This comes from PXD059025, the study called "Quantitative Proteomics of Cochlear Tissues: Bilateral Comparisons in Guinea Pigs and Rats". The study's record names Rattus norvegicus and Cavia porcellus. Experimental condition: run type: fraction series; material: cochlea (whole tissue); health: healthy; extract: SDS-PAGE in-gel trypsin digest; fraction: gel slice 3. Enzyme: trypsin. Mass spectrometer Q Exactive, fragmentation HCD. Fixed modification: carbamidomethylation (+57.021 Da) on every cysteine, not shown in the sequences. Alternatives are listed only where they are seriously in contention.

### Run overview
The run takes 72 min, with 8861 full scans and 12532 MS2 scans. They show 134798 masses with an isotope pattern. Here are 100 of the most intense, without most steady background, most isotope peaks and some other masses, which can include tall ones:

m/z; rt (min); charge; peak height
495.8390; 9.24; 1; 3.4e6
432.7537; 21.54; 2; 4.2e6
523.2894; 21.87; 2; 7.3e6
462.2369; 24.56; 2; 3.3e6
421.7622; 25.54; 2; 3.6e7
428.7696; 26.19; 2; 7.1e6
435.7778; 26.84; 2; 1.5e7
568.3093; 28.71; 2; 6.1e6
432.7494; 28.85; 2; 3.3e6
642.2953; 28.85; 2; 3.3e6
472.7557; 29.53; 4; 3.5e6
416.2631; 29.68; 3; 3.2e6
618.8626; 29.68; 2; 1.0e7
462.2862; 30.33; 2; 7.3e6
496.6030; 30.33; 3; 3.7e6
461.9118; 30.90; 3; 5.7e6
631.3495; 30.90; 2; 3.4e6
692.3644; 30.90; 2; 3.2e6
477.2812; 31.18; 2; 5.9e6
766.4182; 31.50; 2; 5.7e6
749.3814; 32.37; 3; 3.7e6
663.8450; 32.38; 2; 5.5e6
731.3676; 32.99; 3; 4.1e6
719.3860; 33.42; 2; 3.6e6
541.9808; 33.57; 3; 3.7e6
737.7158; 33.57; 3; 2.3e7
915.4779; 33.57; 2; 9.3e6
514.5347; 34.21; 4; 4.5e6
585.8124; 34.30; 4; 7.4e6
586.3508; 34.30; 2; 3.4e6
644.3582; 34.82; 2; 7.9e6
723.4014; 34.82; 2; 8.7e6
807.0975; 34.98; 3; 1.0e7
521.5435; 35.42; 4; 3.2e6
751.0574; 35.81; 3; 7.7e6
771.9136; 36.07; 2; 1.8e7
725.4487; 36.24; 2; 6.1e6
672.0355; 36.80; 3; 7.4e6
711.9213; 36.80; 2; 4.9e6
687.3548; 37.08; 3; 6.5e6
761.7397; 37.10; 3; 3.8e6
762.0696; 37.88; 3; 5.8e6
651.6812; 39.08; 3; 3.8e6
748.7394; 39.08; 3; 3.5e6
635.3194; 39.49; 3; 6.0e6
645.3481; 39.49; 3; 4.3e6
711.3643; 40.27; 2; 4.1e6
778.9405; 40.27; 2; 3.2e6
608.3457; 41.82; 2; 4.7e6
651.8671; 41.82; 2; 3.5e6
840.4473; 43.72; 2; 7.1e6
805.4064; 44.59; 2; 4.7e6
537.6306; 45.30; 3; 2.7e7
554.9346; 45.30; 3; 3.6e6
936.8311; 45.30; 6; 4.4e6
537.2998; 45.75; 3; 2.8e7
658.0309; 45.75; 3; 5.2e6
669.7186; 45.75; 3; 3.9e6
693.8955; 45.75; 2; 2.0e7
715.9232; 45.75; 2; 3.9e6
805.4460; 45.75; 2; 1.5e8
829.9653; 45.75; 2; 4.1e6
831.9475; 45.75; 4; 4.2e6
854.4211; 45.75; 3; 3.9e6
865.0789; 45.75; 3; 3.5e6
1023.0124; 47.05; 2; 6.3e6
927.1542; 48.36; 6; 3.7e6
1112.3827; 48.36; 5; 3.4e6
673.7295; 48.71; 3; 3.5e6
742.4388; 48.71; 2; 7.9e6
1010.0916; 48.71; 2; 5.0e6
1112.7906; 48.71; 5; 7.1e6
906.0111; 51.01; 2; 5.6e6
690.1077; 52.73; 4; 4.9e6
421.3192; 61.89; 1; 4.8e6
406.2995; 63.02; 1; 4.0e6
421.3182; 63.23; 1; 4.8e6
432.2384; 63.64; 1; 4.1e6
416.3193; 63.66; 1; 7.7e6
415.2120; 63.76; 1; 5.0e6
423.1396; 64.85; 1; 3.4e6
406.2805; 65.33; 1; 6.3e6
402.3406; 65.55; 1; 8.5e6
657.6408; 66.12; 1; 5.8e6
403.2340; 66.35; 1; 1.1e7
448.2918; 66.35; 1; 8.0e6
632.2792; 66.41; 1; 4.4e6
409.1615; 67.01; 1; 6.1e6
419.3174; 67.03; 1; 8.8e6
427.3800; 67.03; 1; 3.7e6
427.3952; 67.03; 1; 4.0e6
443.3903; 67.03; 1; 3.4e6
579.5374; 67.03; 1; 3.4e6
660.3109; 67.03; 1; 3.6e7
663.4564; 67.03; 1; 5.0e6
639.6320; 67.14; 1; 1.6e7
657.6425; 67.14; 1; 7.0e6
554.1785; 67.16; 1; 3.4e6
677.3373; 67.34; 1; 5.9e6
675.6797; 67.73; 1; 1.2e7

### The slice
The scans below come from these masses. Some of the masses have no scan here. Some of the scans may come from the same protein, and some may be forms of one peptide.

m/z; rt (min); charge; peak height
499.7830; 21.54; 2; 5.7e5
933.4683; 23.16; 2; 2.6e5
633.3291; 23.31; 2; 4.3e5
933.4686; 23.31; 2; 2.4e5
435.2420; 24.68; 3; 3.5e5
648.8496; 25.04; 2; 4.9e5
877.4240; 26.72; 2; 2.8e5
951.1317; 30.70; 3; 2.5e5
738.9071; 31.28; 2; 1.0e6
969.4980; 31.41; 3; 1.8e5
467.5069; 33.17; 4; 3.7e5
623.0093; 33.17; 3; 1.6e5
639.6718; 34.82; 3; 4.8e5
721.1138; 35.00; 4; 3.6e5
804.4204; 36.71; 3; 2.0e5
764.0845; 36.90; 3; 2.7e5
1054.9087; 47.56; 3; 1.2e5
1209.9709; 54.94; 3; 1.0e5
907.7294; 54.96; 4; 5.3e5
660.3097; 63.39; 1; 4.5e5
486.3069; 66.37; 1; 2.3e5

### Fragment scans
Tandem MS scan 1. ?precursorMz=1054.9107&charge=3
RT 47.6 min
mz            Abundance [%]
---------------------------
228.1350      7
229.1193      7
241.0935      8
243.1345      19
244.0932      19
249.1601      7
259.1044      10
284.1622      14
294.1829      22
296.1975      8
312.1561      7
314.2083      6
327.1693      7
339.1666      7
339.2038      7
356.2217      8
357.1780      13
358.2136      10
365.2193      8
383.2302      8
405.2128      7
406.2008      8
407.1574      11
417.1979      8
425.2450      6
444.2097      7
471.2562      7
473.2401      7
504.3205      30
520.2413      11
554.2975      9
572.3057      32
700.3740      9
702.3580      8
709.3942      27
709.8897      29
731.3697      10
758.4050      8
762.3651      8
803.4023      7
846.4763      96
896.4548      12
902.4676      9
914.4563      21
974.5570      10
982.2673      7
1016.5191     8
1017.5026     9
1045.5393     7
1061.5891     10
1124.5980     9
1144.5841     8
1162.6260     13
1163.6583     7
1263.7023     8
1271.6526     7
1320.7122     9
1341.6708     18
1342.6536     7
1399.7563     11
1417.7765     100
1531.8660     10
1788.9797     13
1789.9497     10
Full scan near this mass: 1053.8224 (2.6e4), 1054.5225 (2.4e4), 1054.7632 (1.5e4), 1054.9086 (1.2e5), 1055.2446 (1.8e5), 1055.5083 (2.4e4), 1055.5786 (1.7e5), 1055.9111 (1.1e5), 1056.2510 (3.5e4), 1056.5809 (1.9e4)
Explained peaks: 294.1829 is y2+ | 504.3205 is y4+ | 846.4763 is y8+ | 974.5570 is y9+ | 1061.5891 is y10+ | 1263.7023 is y12+ | 1320.7122 is y13+ | 1417.7765 is y14+ | 709.3942 is y14++ | 1788.9797 is y18+ | 314.2083 is b3+ | 1399.7563 is y14-H2O+ | 700.3740 is y14-H2O++ | 296.1975 is b3-H2O+ | 383.2302 is b4-H2O+ | 902.4676 is b8-H2O+ | 1016.5191 is b9-NH3+ | 1144.5841 is b10-H2O+ | 229.1193 is internal LD | 241.0935 is internal GNS-H2O | 243.1345 is internal LE | 244.0932 is internal DQ | 259.1044 is internal GNS | 356.2217 is internal LEL | 357.1780 is internal LDQ | 358.2136 is internal PIF | 405.2128 is internal QYL | 406.2008 is internal YLE | 407.1574 is internal DQY | 417.1979 is internal TSLD | 444.2097 is internal SLDQ | 520.2413 is internal LDQY | 572.3057 is internal PGTTSK | 709.8897 is y14++ isotope
Call: VLTSLDQYLELVGNSLPGTTSKPGSTPIFK
Est. probability: 90%

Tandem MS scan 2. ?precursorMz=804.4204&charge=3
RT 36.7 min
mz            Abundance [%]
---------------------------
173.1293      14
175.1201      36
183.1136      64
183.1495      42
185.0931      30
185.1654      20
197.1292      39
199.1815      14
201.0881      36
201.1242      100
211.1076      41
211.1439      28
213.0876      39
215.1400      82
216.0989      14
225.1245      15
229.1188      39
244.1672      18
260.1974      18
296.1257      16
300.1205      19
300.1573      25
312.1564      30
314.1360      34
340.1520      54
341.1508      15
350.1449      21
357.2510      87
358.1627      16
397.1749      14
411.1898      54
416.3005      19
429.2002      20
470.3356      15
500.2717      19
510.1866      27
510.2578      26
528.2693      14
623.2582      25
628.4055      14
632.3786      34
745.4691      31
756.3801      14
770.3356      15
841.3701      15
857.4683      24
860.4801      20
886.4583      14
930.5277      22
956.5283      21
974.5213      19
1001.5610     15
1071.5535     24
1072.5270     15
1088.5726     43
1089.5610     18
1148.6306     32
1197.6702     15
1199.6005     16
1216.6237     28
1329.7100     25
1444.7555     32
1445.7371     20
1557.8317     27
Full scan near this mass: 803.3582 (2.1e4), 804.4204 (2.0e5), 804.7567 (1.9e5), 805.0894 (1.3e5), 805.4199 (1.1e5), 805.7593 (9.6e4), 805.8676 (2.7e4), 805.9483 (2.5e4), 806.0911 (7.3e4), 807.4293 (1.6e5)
Explained peaks: 260.1974 is y2+ | 357.2510 is y3+ | 470.3356 is y4+ | 628.4055 is y6+ | 930.5277 is y9+ | 1001.5610 is y10+ | 1148.6306 is y11+ | 229.1188 is b2+ | 358.1627 is b3+ | 429.2002 is b4+ | 528.2693 is b5+ | 211.1076 is b2-H2O+ | 340.1520 is b3-H2O+ | 411.1898 is b4-H2O+ | 510.2578 is b5-H2O+ | 201.1242 is a2+ | 500.2717 is a5+ | 300.1573 is internal VEA | 350.1449 is internal PDH | 770.3356 is internal PDHCIF
Call: EVEAVIPDHCIFASNTSALPIK
Est. probability: 99%

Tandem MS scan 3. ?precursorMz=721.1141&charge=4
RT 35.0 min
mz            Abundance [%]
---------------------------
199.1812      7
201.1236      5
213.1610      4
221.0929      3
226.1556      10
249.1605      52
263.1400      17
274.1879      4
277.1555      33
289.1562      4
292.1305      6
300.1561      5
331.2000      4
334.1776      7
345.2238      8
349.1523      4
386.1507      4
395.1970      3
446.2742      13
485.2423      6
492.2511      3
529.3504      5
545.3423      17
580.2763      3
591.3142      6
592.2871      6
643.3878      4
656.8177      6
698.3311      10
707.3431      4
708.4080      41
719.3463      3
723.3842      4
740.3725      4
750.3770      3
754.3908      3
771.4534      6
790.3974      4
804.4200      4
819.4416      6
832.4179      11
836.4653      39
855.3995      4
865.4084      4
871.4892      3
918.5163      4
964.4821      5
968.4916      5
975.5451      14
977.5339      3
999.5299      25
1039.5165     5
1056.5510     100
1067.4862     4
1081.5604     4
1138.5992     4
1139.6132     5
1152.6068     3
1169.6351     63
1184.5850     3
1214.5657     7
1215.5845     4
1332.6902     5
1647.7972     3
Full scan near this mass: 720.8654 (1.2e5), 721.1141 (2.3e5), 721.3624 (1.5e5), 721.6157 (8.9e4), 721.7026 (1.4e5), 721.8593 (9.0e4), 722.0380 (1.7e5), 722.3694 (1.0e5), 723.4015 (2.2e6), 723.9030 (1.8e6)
Explained peaks: 331.2000 is y3+ | 740.3725 is y7+ | 855.3995 is y8+ | 968.4916 is y9+ | 1081.5604 is y10+ | 790.3974 is y14++ | 492.2511 is b4+ | 591.3142 is b5+ | 754.3908 is b6+ | 832.4179 is y15-NH3++ | 592.2871 is b10-NH3++
Call: KYEAVYGNQFTPCQLLLDHANSPSK as its M+1 isotope
Est. probability: 85%

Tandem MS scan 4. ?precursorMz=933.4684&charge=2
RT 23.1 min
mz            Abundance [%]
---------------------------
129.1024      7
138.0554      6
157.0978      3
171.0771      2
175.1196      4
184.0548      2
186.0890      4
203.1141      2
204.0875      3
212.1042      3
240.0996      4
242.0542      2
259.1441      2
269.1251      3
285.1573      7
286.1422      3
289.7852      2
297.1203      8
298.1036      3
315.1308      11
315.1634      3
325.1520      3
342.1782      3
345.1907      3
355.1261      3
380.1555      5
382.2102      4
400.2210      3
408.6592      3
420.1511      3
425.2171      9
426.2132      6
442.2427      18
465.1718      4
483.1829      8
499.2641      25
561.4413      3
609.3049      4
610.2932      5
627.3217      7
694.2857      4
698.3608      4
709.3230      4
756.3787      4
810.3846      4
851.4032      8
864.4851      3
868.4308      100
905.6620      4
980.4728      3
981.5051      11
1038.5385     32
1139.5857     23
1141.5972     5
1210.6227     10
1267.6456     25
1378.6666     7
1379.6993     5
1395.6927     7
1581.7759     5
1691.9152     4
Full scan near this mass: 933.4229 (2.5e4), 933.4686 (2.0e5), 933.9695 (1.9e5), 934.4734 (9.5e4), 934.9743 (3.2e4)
Explained peaks: 175.1196 is y1+ | 345.1907 is y3+ | 442.2427 is y4+ | 499.2641 is y5+ | 627.3217 is y6+ | 698.3608 is y7+ | 868.4308 is y9+ | 1038.5385 is y11+ | 1139.5857 is y12+ | 1210.6227 is y13+ | 1267.6456 is y14+ | 1395.6927 is y15+ | 1581.7759 is y17+ | 157.0978 is b2+ | 285.1573 is b3+ | 342.1782 is b4+ | 425.2171 is y4-NH3+ | 610.2932 is y6-NH3+ | 851.4032 is y9-NH3+ | 1378.6666 is y15-NH3+ | 325.1520 is b4-NH3+ | 709.3230 is b8-H2O+ | 810.3846 is b9-H2O+ | 129.1024 is a2+ | 171.0771 is internal P[Oxidation]G | 186.0890 is internal QG | 297.1203 is internal QGE-H2O | 315.1308 is internal QGE
Call: GVQGEQGATGLP[Oxidation]GAQGPP[Oxidation]GR
Est. probability: 70%

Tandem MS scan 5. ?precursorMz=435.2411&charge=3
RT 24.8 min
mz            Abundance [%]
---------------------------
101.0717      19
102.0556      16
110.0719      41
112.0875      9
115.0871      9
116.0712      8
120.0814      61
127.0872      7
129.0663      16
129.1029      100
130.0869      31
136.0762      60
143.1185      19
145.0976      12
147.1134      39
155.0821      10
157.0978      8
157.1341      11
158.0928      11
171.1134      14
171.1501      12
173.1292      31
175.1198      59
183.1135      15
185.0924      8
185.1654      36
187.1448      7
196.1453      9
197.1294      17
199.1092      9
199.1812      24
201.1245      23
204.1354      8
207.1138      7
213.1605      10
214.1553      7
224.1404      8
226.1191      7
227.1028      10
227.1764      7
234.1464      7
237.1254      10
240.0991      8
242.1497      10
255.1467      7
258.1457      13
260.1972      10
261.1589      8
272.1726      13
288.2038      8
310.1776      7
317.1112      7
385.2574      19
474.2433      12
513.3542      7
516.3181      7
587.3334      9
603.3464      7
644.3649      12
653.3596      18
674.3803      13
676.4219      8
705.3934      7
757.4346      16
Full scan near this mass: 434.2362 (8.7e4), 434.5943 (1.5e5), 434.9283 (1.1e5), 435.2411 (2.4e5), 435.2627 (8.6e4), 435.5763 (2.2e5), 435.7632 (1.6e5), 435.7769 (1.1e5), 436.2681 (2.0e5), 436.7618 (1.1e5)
Explained peaks: 175.1198 is y1+ | 288.2038 is y2+ | 385.2574 is y3+ | 513.3542 is y4+ | 676.4219 is y5+ | 199.1092 is b2+ | 158.0928 is y1-NH3+ | 171.1134 is a2+ | 258.1457 is a3+ | 112.0875 is Imm-R-NH3 | 136.0762 is Imm-Y
Call: TPSNDLYKPLR
Est. probability: 85%

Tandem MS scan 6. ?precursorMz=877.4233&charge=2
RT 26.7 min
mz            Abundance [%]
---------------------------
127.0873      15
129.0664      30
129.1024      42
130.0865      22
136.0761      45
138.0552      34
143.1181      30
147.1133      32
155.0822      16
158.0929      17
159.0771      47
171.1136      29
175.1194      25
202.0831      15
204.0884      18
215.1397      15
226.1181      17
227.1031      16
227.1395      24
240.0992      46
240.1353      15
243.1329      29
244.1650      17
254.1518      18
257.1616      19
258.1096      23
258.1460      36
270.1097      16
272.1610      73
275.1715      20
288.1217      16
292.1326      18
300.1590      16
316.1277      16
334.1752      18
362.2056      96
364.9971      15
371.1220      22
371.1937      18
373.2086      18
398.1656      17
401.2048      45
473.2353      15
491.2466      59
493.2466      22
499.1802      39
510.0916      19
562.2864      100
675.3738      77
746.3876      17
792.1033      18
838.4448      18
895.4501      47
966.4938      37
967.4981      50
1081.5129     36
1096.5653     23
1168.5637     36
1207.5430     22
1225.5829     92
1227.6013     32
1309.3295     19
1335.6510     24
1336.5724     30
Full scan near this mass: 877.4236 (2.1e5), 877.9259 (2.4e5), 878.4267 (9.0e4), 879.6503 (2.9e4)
Explained peaks: 147.1133 is y1+ | 275.1715 is y2+ | 362.2056 is y3+ | 491.2466 is y4+ | 562.2864 is y5+ | 675.3738 is y6+ | 838.4448 is y7+ | 895.4501 is y8+ | 966.4938 is y9+ | 1081.5129 is y10+ | 1168.5637 is y11+ | 1225.5829 is y12+ | 159.0771 is b2+ | 272.1610 is b3+ | 401.2048 is b4+ | 129.1024 is y1-H2O+ | 130.0865 is y1-NH3+ | 257.1616 is y2-H2O+ | 258.1460 is y2-NH3+ | 473.2353 is y4-H2O+ | 1207.5430 is y12-H2O+ | 254.1518 is b3-H2O+ | 244.1650 is a3+ | 373.2086 is a4+ | 129.0664 is internal AG | 143.1181 is internal GL-CO | 171.1136 is internal GL | 215.1397 is internal LE-CO | 240.0992 is internal EQ-H2O | 243.1329 is internal LE | 258.1096 is internal EQ | 270.1097 is internal AES-H2O | 288.1217 is internal AES | 292.1326 is internal AGY | 300.1590 is internal GLE | 334.1752 is internal GYL | 371.1937 is internal LEQ | 136.0761 is Imm-Y
Call: TGLEQGSDAGYLAESQK
Est. probability: 99%

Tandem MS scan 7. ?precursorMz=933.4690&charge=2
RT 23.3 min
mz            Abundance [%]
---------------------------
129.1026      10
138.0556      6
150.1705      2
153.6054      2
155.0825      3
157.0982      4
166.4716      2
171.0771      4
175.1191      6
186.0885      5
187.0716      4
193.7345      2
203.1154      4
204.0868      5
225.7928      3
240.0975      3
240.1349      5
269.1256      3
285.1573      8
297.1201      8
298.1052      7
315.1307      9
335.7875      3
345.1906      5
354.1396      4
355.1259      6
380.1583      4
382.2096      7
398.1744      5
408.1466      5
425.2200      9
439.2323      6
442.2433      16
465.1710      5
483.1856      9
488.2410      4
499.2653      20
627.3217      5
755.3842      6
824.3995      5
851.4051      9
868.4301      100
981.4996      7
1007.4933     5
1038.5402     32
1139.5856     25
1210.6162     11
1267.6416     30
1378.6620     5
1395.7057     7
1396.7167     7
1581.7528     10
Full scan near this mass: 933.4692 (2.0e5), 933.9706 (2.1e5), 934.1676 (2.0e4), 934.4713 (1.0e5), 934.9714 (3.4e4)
Explained peaks: 175.1191 is y1+ | 345.1906 is y3+ | 442.2433 is y4+ | 499.2653 is y5+ | 627.3217 is y6+ | 755.3842 is y8+ | 868.4301 is y9+ | 1038.5402 is y11+ | 1139.5856 is y12+ | 1210.6162 is y13+ | 1267.6416 is y14+ | 1395.7057 is y15+ | 1581.7528 is y17+ | 157.0982 is b2+ | 285.1573 is b3+ | 425.2200 is y4-NH3+ | 851.4051 is y9-NH3+ | 1378.6620 is y15-NH3+ | 129.1026 is a2+ | 155.0825 is internal GP | 171.0771 is internal P[Oxidation]G | 186.0885 is internal QG | 187.0716 is internal GE | 297.1201 is internal QGE-H2O | 315.1307 is internal QGE | 1396.7167 is y15+ isotope
Call: GVQGEQGATGLP[Oxidation]GAQGPP[Oxidation]GR
Est. probability: 75%

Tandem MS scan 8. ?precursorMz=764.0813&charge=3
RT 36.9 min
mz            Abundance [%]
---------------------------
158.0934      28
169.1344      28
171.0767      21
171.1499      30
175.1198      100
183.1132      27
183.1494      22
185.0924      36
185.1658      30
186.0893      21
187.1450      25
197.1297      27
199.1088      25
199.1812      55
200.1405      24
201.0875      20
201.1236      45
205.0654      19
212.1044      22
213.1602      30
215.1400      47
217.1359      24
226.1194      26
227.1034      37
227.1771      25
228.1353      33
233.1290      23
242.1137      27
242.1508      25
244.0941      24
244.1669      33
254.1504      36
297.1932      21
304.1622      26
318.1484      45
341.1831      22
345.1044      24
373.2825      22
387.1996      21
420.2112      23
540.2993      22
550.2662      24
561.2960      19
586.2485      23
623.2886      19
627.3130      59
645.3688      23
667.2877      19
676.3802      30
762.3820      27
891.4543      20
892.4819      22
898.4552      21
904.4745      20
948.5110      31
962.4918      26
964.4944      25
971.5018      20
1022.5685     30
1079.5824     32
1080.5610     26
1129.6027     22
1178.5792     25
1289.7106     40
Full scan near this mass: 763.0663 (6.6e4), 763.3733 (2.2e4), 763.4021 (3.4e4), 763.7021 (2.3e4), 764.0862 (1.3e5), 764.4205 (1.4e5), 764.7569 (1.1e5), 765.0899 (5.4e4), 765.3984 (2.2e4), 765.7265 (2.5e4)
Explained peaks: 175.1198 is y1+ | 304.1622 is y2+ | 627.3130 is y5+ | 1022.5685 is y9+ | 1079.5824 is y10+ | 540.2993 is y10++ | 645.3688 is y12++ | 205.0654 is b2+ | 318.1484 is b3+ | 158.0934 is y1-NH3+ | 254.1504 is b3-CH4SO+ | 212.1044 is internal GPG
Call: M[Oxidation]GLVDQLVEPLGPGIKPPEER
Est. probability: 90%

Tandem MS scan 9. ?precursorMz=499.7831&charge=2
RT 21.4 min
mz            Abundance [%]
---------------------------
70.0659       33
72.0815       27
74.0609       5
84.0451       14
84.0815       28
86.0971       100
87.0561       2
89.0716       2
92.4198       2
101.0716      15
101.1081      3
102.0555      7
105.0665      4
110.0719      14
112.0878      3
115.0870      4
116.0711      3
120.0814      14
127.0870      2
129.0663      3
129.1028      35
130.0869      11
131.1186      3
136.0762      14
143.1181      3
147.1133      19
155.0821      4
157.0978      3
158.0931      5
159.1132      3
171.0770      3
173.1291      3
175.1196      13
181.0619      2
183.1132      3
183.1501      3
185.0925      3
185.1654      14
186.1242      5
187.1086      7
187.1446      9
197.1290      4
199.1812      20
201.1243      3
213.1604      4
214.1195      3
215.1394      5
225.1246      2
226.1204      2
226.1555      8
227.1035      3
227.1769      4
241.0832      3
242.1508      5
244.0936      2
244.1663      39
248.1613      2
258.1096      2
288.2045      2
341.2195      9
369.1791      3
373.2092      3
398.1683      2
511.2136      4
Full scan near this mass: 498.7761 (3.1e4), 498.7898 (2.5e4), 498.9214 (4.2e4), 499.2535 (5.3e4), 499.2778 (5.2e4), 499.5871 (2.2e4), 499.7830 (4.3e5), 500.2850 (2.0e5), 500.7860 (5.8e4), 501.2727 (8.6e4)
Explained peaks: none made
Call: none found

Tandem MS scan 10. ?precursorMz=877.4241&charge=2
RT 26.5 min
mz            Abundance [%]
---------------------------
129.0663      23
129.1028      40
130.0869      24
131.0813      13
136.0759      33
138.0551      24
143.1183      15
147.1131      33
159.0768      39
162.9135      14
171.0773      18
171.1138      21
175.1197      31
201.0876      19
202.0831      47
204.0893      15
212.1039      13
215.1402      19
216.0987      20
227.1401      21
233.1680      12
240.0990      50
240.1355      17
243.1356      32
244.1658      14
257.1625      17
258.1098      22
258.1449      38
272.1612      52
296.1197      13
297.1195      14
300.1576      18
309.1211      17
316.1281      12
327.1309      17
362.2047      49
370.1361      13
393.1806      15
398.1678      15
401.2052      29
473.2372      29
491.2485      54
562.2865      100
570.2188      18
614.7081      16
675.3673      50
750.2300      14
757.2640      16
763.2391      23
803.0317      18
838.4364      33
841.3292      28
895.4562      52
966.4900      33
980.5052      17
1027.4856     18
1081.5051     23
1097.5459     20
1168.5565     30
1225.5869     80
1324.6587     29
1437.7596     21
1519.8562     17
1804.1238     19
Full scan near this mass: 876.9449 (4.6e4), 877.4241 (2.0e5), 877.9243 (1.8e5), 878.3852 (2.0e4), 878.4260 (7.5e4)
Same precursor as scan 6 and at about the same time. Shared peaks include scan 6's y4+, y5+, y6+, y7+, y8+, y9+, y11+ and y12+.
Explained peaks: 147.1131 is y1+ | 362.2047 is y3+ | 491.2485 is y4+ | 562.2865 is y5+ | 675.3673 is y6+ | 838.4364 is y7+ | 895.4562 is y8+ | 966.4900 is y9+ | 1168.5565 is y11+ | 1225.5869 is y12+ | 159.0768 is b2+ | 272.1612 is b3+ | 401.2052 is b4+ | 129.1028 is y1-H2O+ | 130.0869 is y1-NH3+ | 257.1625 is y2-H2O+ | 258.1449 is y2-NH3+ | 473.2372 is y4-H2O+ | 131.0813 is a2+ | 244.1658 is a3+ | 129.0663 is internal AG | 143.1183 is internal GL-CO | 171.1138 is internal GL | 201.0876 is internal AE | 215.1402 is internal LE-CO | 216.0987 is internal SQ | 240.0990 is internal EQ-H2O | 243.1356 is internal LE | 258.1098 is internal EQ | 300.1576 is internal GLE | 136.0759 is Imm-Y
Call: TGLEQGSDAGYLAESQK
Est. probability: 99%

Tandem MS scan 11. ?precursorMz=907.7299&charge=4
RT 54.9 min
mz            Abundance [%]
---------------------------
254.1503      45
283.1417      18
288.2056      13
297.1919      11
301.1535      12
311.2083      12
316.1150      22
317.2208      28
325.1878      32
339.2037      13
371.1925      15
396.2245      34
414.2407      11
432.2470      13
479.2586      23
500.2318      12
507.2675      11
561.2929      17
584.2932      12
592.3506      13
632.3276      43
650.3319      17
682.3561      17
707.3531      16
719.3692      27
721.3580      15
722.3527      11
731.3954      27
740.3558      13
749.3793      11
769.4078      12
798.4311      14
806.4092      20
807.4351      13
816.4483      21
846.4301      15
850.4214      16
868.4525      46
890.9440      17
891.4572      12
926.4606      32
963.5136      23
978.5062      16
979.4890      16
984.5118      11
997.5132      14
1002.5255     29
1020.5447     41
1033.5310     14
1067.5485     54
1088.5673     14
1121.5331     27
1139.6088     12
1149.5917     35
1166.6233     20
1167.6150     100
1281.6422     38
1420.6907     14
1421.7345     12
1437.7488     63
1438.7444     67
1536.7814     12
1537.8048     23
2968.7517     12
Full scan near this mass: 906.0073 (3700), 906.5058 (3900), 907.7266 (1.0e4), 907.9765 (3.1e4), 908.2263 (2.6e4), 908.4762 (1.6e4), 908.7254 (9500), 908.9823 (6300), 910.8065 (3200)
Explained peaks: 317.2208 is y3+ | 432.2470 is y4+ | 561.2929 is y5+ | 632.3276 is y6+ | 731.3954 is y7+ | 868.4525 is y8+ | 1067.5485 is y10+ | 1166.6233 is y11+ | 1281.6422 is y12+ | 1437.7488 is y14+ | 719.3692 is y14++ | 1536.7814 is y15+ | 890.9440 is y17++ | 926.4606 is y18++ | 1033.5310 is y20++ | 816.4483 is b8+ | 963.5136 is b9+ | 1020.5447 is b10+ | 1167.6150 is b11+ | 682.3561 is b13++ | 414.2407 is y4-H2O+ | 978.5062 is y9-H2O+ | 979.4890 is y9-NH3+ | 1420.6907 is y14-NH3+ | 339.2037 is b3-H2O+ | 798.4311 is b8-H2O+ | 1002.5255 is b10-H2O+ | 1149.5917 is b11-H2O+ | 1139.6088 is a11+ | 254.1503 is internal PVG | 301.1535 is internal GAAT | 316.1150 is internal ADE | 325.1878 is internal PVGA | 371.1925 is internal VGVD | 396.2245 is internal PVGAA | 1438.7444 is y14+ isotope
Call: KLDSLTTGFGFPVGAATLADEVGVDVAQHVAEDLGK
Est. probability: 99%

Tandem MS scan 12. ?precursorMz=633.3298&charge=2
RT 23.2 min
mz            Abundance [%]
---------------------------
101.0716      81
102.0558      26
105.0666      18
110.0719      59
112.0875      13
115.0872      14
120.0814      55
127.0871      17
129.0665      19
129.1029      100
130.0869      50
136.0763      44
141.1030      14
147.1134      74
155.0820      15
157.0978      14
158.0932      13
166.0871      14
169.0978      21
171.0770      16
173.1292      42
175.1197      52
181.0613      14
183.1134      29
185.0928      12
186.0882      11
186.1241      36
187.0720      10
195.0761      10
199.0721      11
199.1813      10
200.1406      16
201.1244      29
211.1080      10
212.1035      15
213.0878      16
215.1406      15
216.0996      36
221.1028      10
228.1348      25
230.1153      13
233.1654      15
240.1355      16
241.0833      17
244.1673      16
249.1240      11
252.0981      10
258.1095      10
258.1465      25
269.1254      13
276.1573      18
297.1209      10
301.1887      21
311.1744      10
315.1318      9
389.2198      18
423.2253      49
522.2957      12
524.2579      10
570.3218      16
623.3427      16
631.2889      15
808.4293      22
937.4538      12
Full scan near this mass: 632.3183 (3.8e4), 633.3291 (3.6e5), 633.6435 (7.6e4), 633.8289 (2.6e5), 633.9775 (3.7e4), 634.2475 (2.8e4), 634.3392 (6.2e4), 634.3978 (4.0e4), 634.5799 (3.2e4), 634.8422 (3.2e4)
Explained peaks: 147.1134 is y1+ | 276.1573 is y2+ | 423.2253 is y3+ | 522.2957 is y4+ | 623.3427 is y5+ | 808.4293 is y7+ | 201.1244 is b2+ | 129.1029 is y1-H2O+ | 130.0869 is y1-NH3+ | 258.1465 is y2-H2O+ | 524.2579 is y9-H2O++ | 183.1134 is b2-H2O+ | 311.1744 is b3-H2O+ | 173.1292 is a2+ | 301.1887 is a3+ | 297.1209 is internal QEG-H2O | 315.1318 is internal QEG | 101.0716 is Imm-Q | 102.0558 is Imm-E | 120.0814 is Imm-F
Call: ISQEGQTVFEK
Est. probability: 99%

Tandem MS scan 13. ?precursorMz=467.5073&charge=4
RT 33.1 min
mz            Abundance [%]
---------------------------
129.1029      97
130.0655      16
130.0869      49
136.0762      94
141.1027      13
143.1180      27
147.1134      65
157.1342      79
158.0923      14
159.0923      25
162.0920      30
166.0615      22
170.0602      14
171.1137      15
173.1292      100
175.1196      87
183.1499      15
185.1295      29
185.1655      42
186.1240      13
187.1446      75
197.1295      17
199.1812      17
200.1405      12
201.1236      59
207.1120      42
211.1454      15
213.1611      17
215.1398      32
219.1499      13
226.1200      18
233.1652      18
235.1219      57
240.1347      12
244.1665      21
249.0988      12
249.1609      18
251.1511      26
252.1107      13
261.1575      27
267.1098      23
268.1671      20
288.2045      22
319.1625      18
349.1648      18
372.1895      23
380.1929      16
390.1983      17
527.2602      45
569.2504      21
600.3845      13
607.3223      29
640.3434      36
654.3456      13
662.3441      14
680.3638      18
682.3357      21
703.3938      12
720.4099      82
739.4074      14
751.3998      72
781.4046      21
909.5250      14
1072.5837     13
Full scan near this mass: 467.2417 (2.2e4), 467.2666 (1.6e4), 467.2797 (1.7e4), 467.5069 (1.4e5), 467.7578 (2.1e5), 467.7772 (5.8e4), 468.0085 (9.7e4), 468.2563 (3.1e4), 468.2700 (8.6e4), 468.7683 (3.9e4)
Explained peaks: 147.1134 is y1+ | 261.1575 is y2+ | 390.1983 is y3+ | 527.2602 is y4+ | 640.3434 is y5+ | 739.4074 is y6+ | 909.5250 is y8+ | 1072.5837 is y9+ | 662.3441 is y11++ | 129.1029 is y1-H2O+ | 130.0869 is y1-NH3+ | 372.1895 is y3-H2O+ | 751.3998 is y13-H2O++ | 207.1120 is a2+ | 349.1648 is internal PHN | 380.1929 is internal LHE | 569.2504 is internal PHNYG | 682.3357 is internal PHNYGL | 136.0762 is Imm-Y
Call: FSLVPHNYGLVLHENK
Est. probability: 99%

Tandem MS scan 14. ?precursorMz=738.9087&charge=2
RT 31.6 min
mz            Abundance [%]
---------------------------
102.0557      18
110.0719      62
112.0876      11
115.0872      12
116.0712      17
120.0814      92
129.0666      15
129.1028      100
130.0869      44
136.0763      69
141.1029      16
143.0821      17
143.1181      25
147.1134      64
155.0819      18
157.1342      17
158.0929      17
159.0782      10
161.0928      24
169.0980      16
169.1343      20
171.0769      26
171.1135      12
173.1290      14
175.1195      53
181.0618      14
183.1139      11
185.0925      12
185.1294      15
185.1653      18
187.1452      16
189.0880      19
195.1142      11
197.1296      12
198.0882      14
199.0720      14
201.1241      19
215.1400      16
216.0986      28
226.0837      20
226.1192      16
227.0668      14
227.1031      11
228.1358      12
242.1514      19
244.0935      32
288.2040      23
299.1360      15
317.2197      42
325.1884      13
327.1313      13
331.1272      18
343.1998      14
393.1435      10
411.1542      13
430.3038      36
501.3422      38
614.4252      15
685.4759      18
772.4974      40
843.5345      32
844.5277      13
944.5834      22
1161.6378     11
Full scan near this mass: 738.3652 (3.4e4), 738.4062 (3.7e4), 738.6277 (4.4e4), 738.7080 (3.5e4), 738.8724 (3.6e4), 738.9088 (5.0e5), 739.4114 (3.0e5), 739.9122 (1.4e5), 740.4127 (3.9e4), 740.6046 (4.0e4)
Explained peaks: 147.1134 is y1+ | 317.2197 is y3+ | 430.3038 is y4+ | 501.3422 is y5+ | 614.4252 is y6+ | 772.4974 is y8+ | 843.5345 is y9+ | 944.5834 is y10+ | 189.0880 is b2+ | 129.1028 is y1-H2O+ | 130.0869 is y1-NH3+ | 171.0769 is b2-H2O+ | 299.1360 is b3-H2O+ | 161.0928 is a2+ | 242.1514 is internal ALG | 331.1272 is internal SQD | 343.1998 is internal ASAI
Call: TSQDTTASAIALGLK
Est. probability: 99%

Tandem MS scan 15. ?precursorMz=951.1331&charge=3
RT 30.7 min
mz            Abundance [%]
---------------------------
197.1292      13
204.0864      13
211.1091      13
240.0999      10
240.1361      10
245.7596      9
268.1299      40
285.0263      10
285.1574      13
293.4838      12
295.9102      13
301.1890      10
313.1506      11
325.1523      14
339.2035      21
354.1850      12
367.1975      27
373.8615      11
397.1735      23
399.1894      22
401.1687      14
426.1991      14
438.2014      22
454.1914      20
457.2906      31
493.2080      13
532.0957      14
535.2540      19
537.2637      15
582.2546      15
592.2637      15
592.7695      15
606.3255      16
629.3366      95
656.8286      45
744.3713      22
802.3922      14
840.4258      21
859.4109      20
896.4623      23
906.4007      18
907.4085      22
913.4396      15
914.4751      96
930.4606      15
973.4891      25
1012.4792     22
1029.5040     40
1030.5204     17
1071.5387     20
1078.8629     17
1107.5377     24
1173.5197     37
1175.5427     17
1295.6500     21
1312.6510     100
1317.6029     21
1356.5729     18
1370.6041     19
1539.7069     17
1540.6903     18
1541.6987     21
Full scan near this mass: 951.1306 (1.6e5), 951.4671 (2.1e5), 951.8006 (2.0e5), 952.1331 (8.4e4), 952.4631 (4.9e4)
Explained peaks: 301.1890 is y3+ | 457.2906 is y4+ | 629.3366 is y6+ | 744.3713 is y7+ | 914.4751 is y9+ | 1029.5040 is y10+ | 1312.6510 is y13+ | 656.8286 is y13++ | 973.4891 is y20++ | 268.1299 is b3+ | 325.1523 is b4+ | 454.1914 is b5+ | 582.2546 is b6+ | 906.4007 is b10+ | 1173.5197 is b13+ | 1539.7069 is b17+ | 840.4258 is y8-NH3+ | 896.4623 is y9-H2O+ | 1012.4792 is y10-NH3+ | 240.1361 is a3+ | 426.1991 is a5+ | 211.1091 is internal P[Oxidation]P | 367.1975 is internal P[Oxidation]PGV | 397.1735 is internal P[Oxidation]PGE | 399.1894 is internal P[Oxidation]GID | 401.1687 is internal DGID | 438.2014 is internal P[Oxidation]GP[Oxidation]PG | 535.2540 is internal PP[Oxidation]GP[Oxidation]PG
Call: GP[Oxidation]PGEQGPP[Oxidation]GP[Oxidation]PGP[Oxidation]PGVP[Oxidation]GIDGIDGDRGPK
Est. probability: 5%
Other candidates: GP[Oxidation]PGEQGP[Oxidation]PGPP[Oxidation]GP[Oxidation]PGVP[Oxidation]GIDGIDGDRGPK [5%]; GP[Oxidation]PGEQGP[Oxidation]PGP[Oxidation]PGPP[Oxidation]GVP[Oxidation]GIDGIDGDRGPK [5%]; GPP[Oxidation]GEQGP[Oxidation]PGP[Oxidation]PGP[Oxidation]PGVP[Oxidation]GIDGIDGDRGPK [5%]
Too few site-determining ions to place the modification firmly.

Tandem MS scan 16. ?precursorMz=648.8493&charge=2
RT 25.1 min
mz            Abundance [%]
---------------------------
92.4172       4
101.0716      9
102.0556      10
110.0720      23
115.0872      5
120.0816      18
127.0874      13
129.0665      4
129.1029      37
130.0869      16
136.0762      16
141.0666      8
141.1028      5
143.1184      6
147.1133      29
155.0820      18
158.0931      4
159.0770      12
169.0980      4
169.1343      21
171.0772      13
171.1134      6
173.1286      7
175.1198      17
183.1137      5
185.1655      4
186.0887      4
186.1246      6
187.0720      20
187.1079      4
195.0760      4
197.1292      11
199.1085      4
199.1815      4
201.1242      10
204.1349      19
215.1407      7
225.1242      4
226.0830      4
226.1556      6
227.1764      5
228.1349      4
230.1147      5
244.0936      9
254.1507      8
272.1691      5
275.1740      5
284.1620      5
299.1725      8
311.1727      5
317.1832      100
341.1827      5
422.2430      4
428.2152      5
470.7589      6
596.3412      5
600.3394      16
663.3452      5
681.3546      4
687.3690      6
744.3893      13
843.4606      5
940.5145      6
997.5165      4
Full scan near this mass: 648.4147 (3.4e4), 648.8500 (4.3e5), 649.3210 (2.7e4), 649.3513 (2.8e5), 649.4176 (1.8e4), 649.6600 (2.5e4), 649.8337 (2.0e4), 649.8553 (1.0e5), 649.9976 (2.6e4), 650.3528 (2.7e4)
Explained peaks: 147.1133 is y1+ | 204.1349 is y2+ | 317.1832 is y3+ | 600.3394 is y6+ | 687.3690 is y7+ | 744.3893 is y8+ | 843.4606 is y9+ | 940.5145 is y10+ | 470.7589 is y10++ | 187.0720 is b2+ | 129.1029 is y1-H2O+ | 130.0869 is y1-NH3+ | 186.1246 is y2-H2O+ | 187.1079 is y2-NH3+ | 299.1725 is y3-H2O+ | 159.0770 is a2+ | 254.1507 is internal GPV | 284.1620 is internal P[Oxidation]GI | 311.1727 is internal GPVG | 341.1827 is internal PVGS | 102.0556 is Imm-E
Call: GEIGPVGSP[Oxidation]GIP[Oxidation]GK
Est. probability: 70%

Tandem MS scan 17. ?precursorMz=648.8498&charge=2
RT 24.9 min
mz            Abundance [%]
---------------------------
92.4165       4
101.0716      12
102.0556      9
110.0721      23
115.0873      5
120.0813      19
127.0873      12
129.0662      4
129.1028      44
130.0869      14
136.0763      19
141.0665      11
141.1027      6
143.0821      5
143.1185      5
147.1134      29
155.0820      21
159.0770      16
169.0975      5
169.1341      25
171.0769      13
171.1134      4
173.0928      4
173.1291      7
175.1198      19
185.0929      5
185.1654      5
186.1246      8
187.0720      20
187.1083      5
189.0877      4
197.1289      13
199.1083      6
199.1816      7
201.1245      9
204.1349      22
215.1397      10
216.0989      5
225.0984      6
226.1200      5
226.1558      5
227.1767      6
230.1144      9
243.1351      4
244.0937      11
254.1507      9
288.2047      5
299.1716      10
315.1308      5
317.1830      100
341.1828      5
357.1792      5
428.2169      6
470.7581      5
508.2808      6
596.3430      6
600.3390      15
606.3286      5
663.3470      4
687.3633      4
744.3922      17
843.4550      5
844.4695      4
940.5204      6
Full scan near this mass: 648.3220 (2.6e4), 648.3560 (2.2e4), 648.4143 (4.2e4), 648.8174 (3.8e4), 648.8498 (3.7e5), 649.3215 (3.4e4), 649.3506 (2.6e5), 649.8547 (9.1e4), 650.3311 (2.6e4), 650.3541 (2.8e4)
Explained peaks: 147.1134 is y1+ | 204.1349 is y2+ | 317.1830 is y3+ | 600.3390 is y6+ | 687.3633 is y7+ | 744.3922 is y8+ | 843.4550 is y9+ | 940.5204 is y10+ | 470.7581 is y10++ | 187.0720 is b2+ | 357.1792 is b4+ | 129.1028 is y1-H2O+ | 130.0869 is y1-NH3+ | 186.1246 is y2-H2O+ | 187.1083 is y2-NH3+ | 299.1716 is y3-H2O+ | 159.0770 is a2+ | 254.1507 is internal GPV | 315.1308 is internal GSP[Oxidation]G | 341.1828 is internal PVGS | 102.0556 is Imm-E
Call: GEIGPVGSP[Oxidation]GIP[Oxidation]GK
Est. probability: 70%

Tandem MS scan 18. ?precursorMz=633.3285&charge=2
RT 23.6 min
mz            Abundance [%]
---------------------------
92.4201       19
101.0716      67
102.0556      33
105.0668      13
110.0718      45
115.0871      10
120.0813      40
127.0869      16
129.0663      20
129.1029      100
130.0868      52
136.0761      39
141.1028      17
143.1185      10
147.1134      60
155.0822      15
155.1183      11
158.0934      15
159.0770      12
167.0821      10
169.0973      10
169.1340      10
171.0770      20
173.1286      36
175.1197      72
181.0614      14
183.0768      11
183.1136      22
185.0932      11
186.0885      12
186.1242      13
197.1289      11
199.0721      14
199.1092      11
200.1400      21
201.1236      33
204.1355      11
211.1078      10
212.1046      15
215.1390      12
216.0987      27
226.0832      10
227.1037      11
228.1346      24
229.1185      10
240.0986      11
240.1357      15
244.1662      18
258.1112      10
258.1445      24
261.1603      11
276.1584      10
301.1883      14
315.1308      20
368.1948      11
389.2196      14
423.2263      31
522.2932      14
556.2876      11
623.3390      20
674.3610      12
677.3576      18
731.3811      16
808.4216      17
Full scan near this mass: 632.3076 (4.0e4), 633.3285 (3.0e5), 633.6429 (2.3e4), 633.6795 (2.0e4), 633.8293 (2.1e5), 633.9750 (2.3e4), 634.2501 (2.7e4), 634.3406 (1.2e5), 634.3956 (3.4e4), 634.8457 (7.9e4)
The same precursor as scan 12 and at about the same time. Shared peaks include that scan's b2+, y1+, y2+, y3+, y4+, y5+ and y7+.
Explained peaks: 147.1134 is y1+ | 276.1584 is y2+ | 423.2263 is y3+ | 522.2932 is y4+ | 623.3390 is y5+ | 808.4216 is y7+ | 201.1236 is b2+ | 129.1029 is y1-H2O+ | 130.0868 is y1-NH3+ | 258.1445 is y2-H2O+ | 183.1136 is b2-H2O+ | 173.1286 is a2+ | 301.1883 is a3+ | 315.1308 is internal QEG | 101.0716 is Imm-Q | 102.0556 is Imm-E | 120.0813 is Imm-F
Call: ISQEGQTVFEK
Est. probability: 99%

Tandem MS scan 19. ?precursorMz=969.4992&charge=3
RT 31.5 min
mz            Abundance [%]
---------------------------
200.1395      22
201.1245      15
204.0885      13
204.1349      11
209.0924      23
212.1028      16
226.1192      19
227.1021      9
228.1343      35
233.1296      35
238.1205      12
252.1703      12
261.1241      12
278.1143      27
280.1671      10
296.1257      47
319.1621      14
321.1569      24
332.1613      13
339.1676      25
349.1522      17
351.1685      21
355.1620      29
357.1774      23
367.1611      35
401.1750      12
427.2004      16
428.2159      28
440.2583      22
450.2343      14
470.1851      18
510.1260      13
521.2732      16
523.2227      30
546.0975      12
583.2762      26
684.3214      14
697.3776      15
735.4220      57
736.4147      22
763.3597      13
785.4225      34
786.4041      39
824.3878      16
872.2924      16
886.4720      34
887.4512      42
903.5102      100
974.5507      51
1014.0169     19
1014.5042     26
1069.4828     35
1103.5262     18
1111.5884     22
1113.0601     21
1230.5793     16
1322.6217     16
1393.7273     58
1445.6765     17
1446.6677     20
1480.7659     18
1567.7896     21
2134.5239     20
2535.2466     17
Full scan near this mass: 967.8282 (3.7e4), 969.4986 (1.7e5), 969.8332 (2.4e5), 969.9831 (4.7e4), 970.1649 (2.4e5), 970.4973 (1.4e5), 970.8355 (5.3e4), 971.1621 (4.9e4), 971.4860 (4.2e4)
Explained peaks: 440.2583 is y4+ | 735.4220 is y7+ | 903.5102 is y9+ | 974.5507 is y10+ | 1111.5884 is y11+ | 1393.7273 is y15+ | 697.3776 is y15++ | 1480.7659 is y16+ | 1567.7896 is y17+ | 1014.0169 is y21++ | 1113.0601 is y23++ | 227.1021 is b2+ | 886.4720 is y9-NH3+ | 209.0924 is b2-H2O+ | 296.1257 is b3-H2O+ | 367.1611 is b4-H2O+ | 1322.6217 is b13-NH3+ | 226.1192 is internal PAG | 332.1613 is internal PAY
Call: EPSAPSIPTPAYQSSPAGGHAPAPPTPAPR
Est. probability: 90%

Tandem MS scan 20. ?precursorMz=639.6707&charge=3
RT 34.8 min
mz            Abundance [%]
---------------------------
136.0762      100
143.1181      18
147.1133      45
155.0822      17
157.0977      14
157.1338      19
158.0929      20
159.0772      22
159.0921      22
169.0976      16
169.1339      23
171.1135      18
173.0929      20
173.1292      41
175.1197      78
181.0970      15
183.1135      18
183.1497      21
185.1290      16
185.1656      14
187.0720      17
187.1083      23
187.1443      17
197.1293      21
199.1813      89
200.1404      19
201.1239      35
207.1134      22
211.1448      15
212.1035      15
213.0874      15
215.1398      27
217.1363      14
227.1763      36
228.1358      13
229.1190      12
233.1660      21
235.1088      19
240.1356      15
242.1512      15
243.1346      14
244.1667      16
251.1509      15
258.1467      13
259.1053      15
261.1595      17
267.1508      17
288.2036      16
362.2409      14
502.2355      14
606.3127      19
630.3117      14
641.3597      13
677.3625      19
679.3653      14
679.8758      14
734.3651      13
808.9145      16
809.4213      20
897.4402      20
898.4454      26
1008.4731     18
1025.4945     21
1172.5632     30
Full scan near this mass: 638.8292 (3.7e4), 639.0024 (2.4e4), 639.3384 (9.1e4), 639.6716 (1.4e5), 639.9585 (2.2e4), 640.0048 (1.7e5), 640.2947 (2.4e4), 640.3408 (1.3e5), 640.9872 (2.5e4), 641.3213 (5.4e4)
Explained peaks: 147.1133 is y1+ | 362.2409 is y3+ | 606.3127 is y5+ | 734.3651 is y6+ | 897.4402 is y7+ | 1025.4945 is y8+ | 1172.5632 is y9+ | 227.1763 is b2+ | 1008.4731 is y8-NH3+ | 199.1813 is a2+ | 259.1053 is internal SGN | 136.0762 is Imm-Y
Call: IIFSGNLFQYQEDSKK
Est. probability: 99%

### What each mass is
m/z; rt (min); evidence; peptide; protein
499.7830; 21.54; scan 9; not assigned; -
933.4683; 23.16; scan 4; GVQGEQGATGLP[Oxidation]GAQGPP[Oxidation]GR (uncertain); COL9A1, if the peptide is right
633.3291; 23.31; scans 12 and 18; ISQEGQTVFEK; HADHA
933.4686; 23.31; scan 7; GVQGEQGATGLP[Oxidation]GAQGPP[Oxidation]GR (uncertain); COL9A1, if the peptide is right
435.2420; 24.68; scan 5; TPSNDLYKPLR; Pdcd6ip
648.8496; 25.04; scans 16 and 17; GEIGPVGSP[Oxidation]GIP[Oxidation]GK (uncertain); COL9A1, if the peptide is right
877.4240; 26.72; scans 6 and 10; TGLEQGSDAGYLAESQK; HADHA
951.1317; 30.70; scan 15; GP[Oxidation]PGEQGPP[Oxidation]GP[Oxidation]PGP[Oxidation]PGVP[Oxidation]GIDGIDGDRGPK (only a guess); COL9A1, if the peptide is right
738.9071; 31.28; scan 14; TSQDTTASAIALGLK; HADHA
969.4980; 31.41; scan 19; EPSAPSIPTPAYQSSPAGGHAPAPPTPAPR; Pdcd6ip
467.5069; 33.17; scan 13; FSLVPHNYGLVLHENK; NIBAN2
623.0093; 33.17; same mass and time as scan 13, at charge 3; FSLVPHNYGLVLHENK; NIBAN2
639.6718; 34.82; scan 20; IIFSGNLFQYQEDSKK; NIBAN2
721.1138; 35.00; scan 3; KYEAVYGNQFTPCQLLLDHANSPSK as its M+1 isotope; HADHA
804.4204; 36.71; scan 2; EVEAVIPDHCIFASNTSALPIK; HADHA
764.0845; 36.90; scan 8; M[Oxidation]GLVDQLVEPLGPGIKPPEER; HADHA
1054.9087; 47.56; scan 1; VLTSLDQYLELVGNSLPGTTSKPGSTPIFK; NIBAN2
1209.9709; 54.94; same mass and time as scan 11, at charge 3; KLDSLTTGFGFPVGAATLADEVGVDVAQHVAEDLGK; HADHA
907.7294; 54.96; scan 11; KLDSLTTGFGFPVGAATLADEVGVDVAQHVAEDLGK; HADHA
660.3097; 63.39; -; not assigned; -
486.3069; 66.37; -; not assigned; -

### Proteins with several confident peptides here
- Scans 1, 13 and 20: 3 peptides of Niban apoptosis regulator 2 (NIBAN2, H0WBG8). These scans cover residues 68-83, 88-103 and 123-152 of its 737 residues.
- Scans 2, 3, 6, 8, 10, 11, 12, 14 and 18: 7 peptides of Trifunctional enzyme subunit alpha, mitochondrial (HADHA, H0V6P1). These scans cover residues 119-129, 215-235, 310-326, 461-482, 517-531, 570-605 and 735-759 of its 762 residues.
- Scans 5 and 19: 2 peptides of Programmed cell death 6-interacting protein (Pdcd6ip, H0V0D8). These scans cover residues 479-489 and 716-745 of its 872 residues.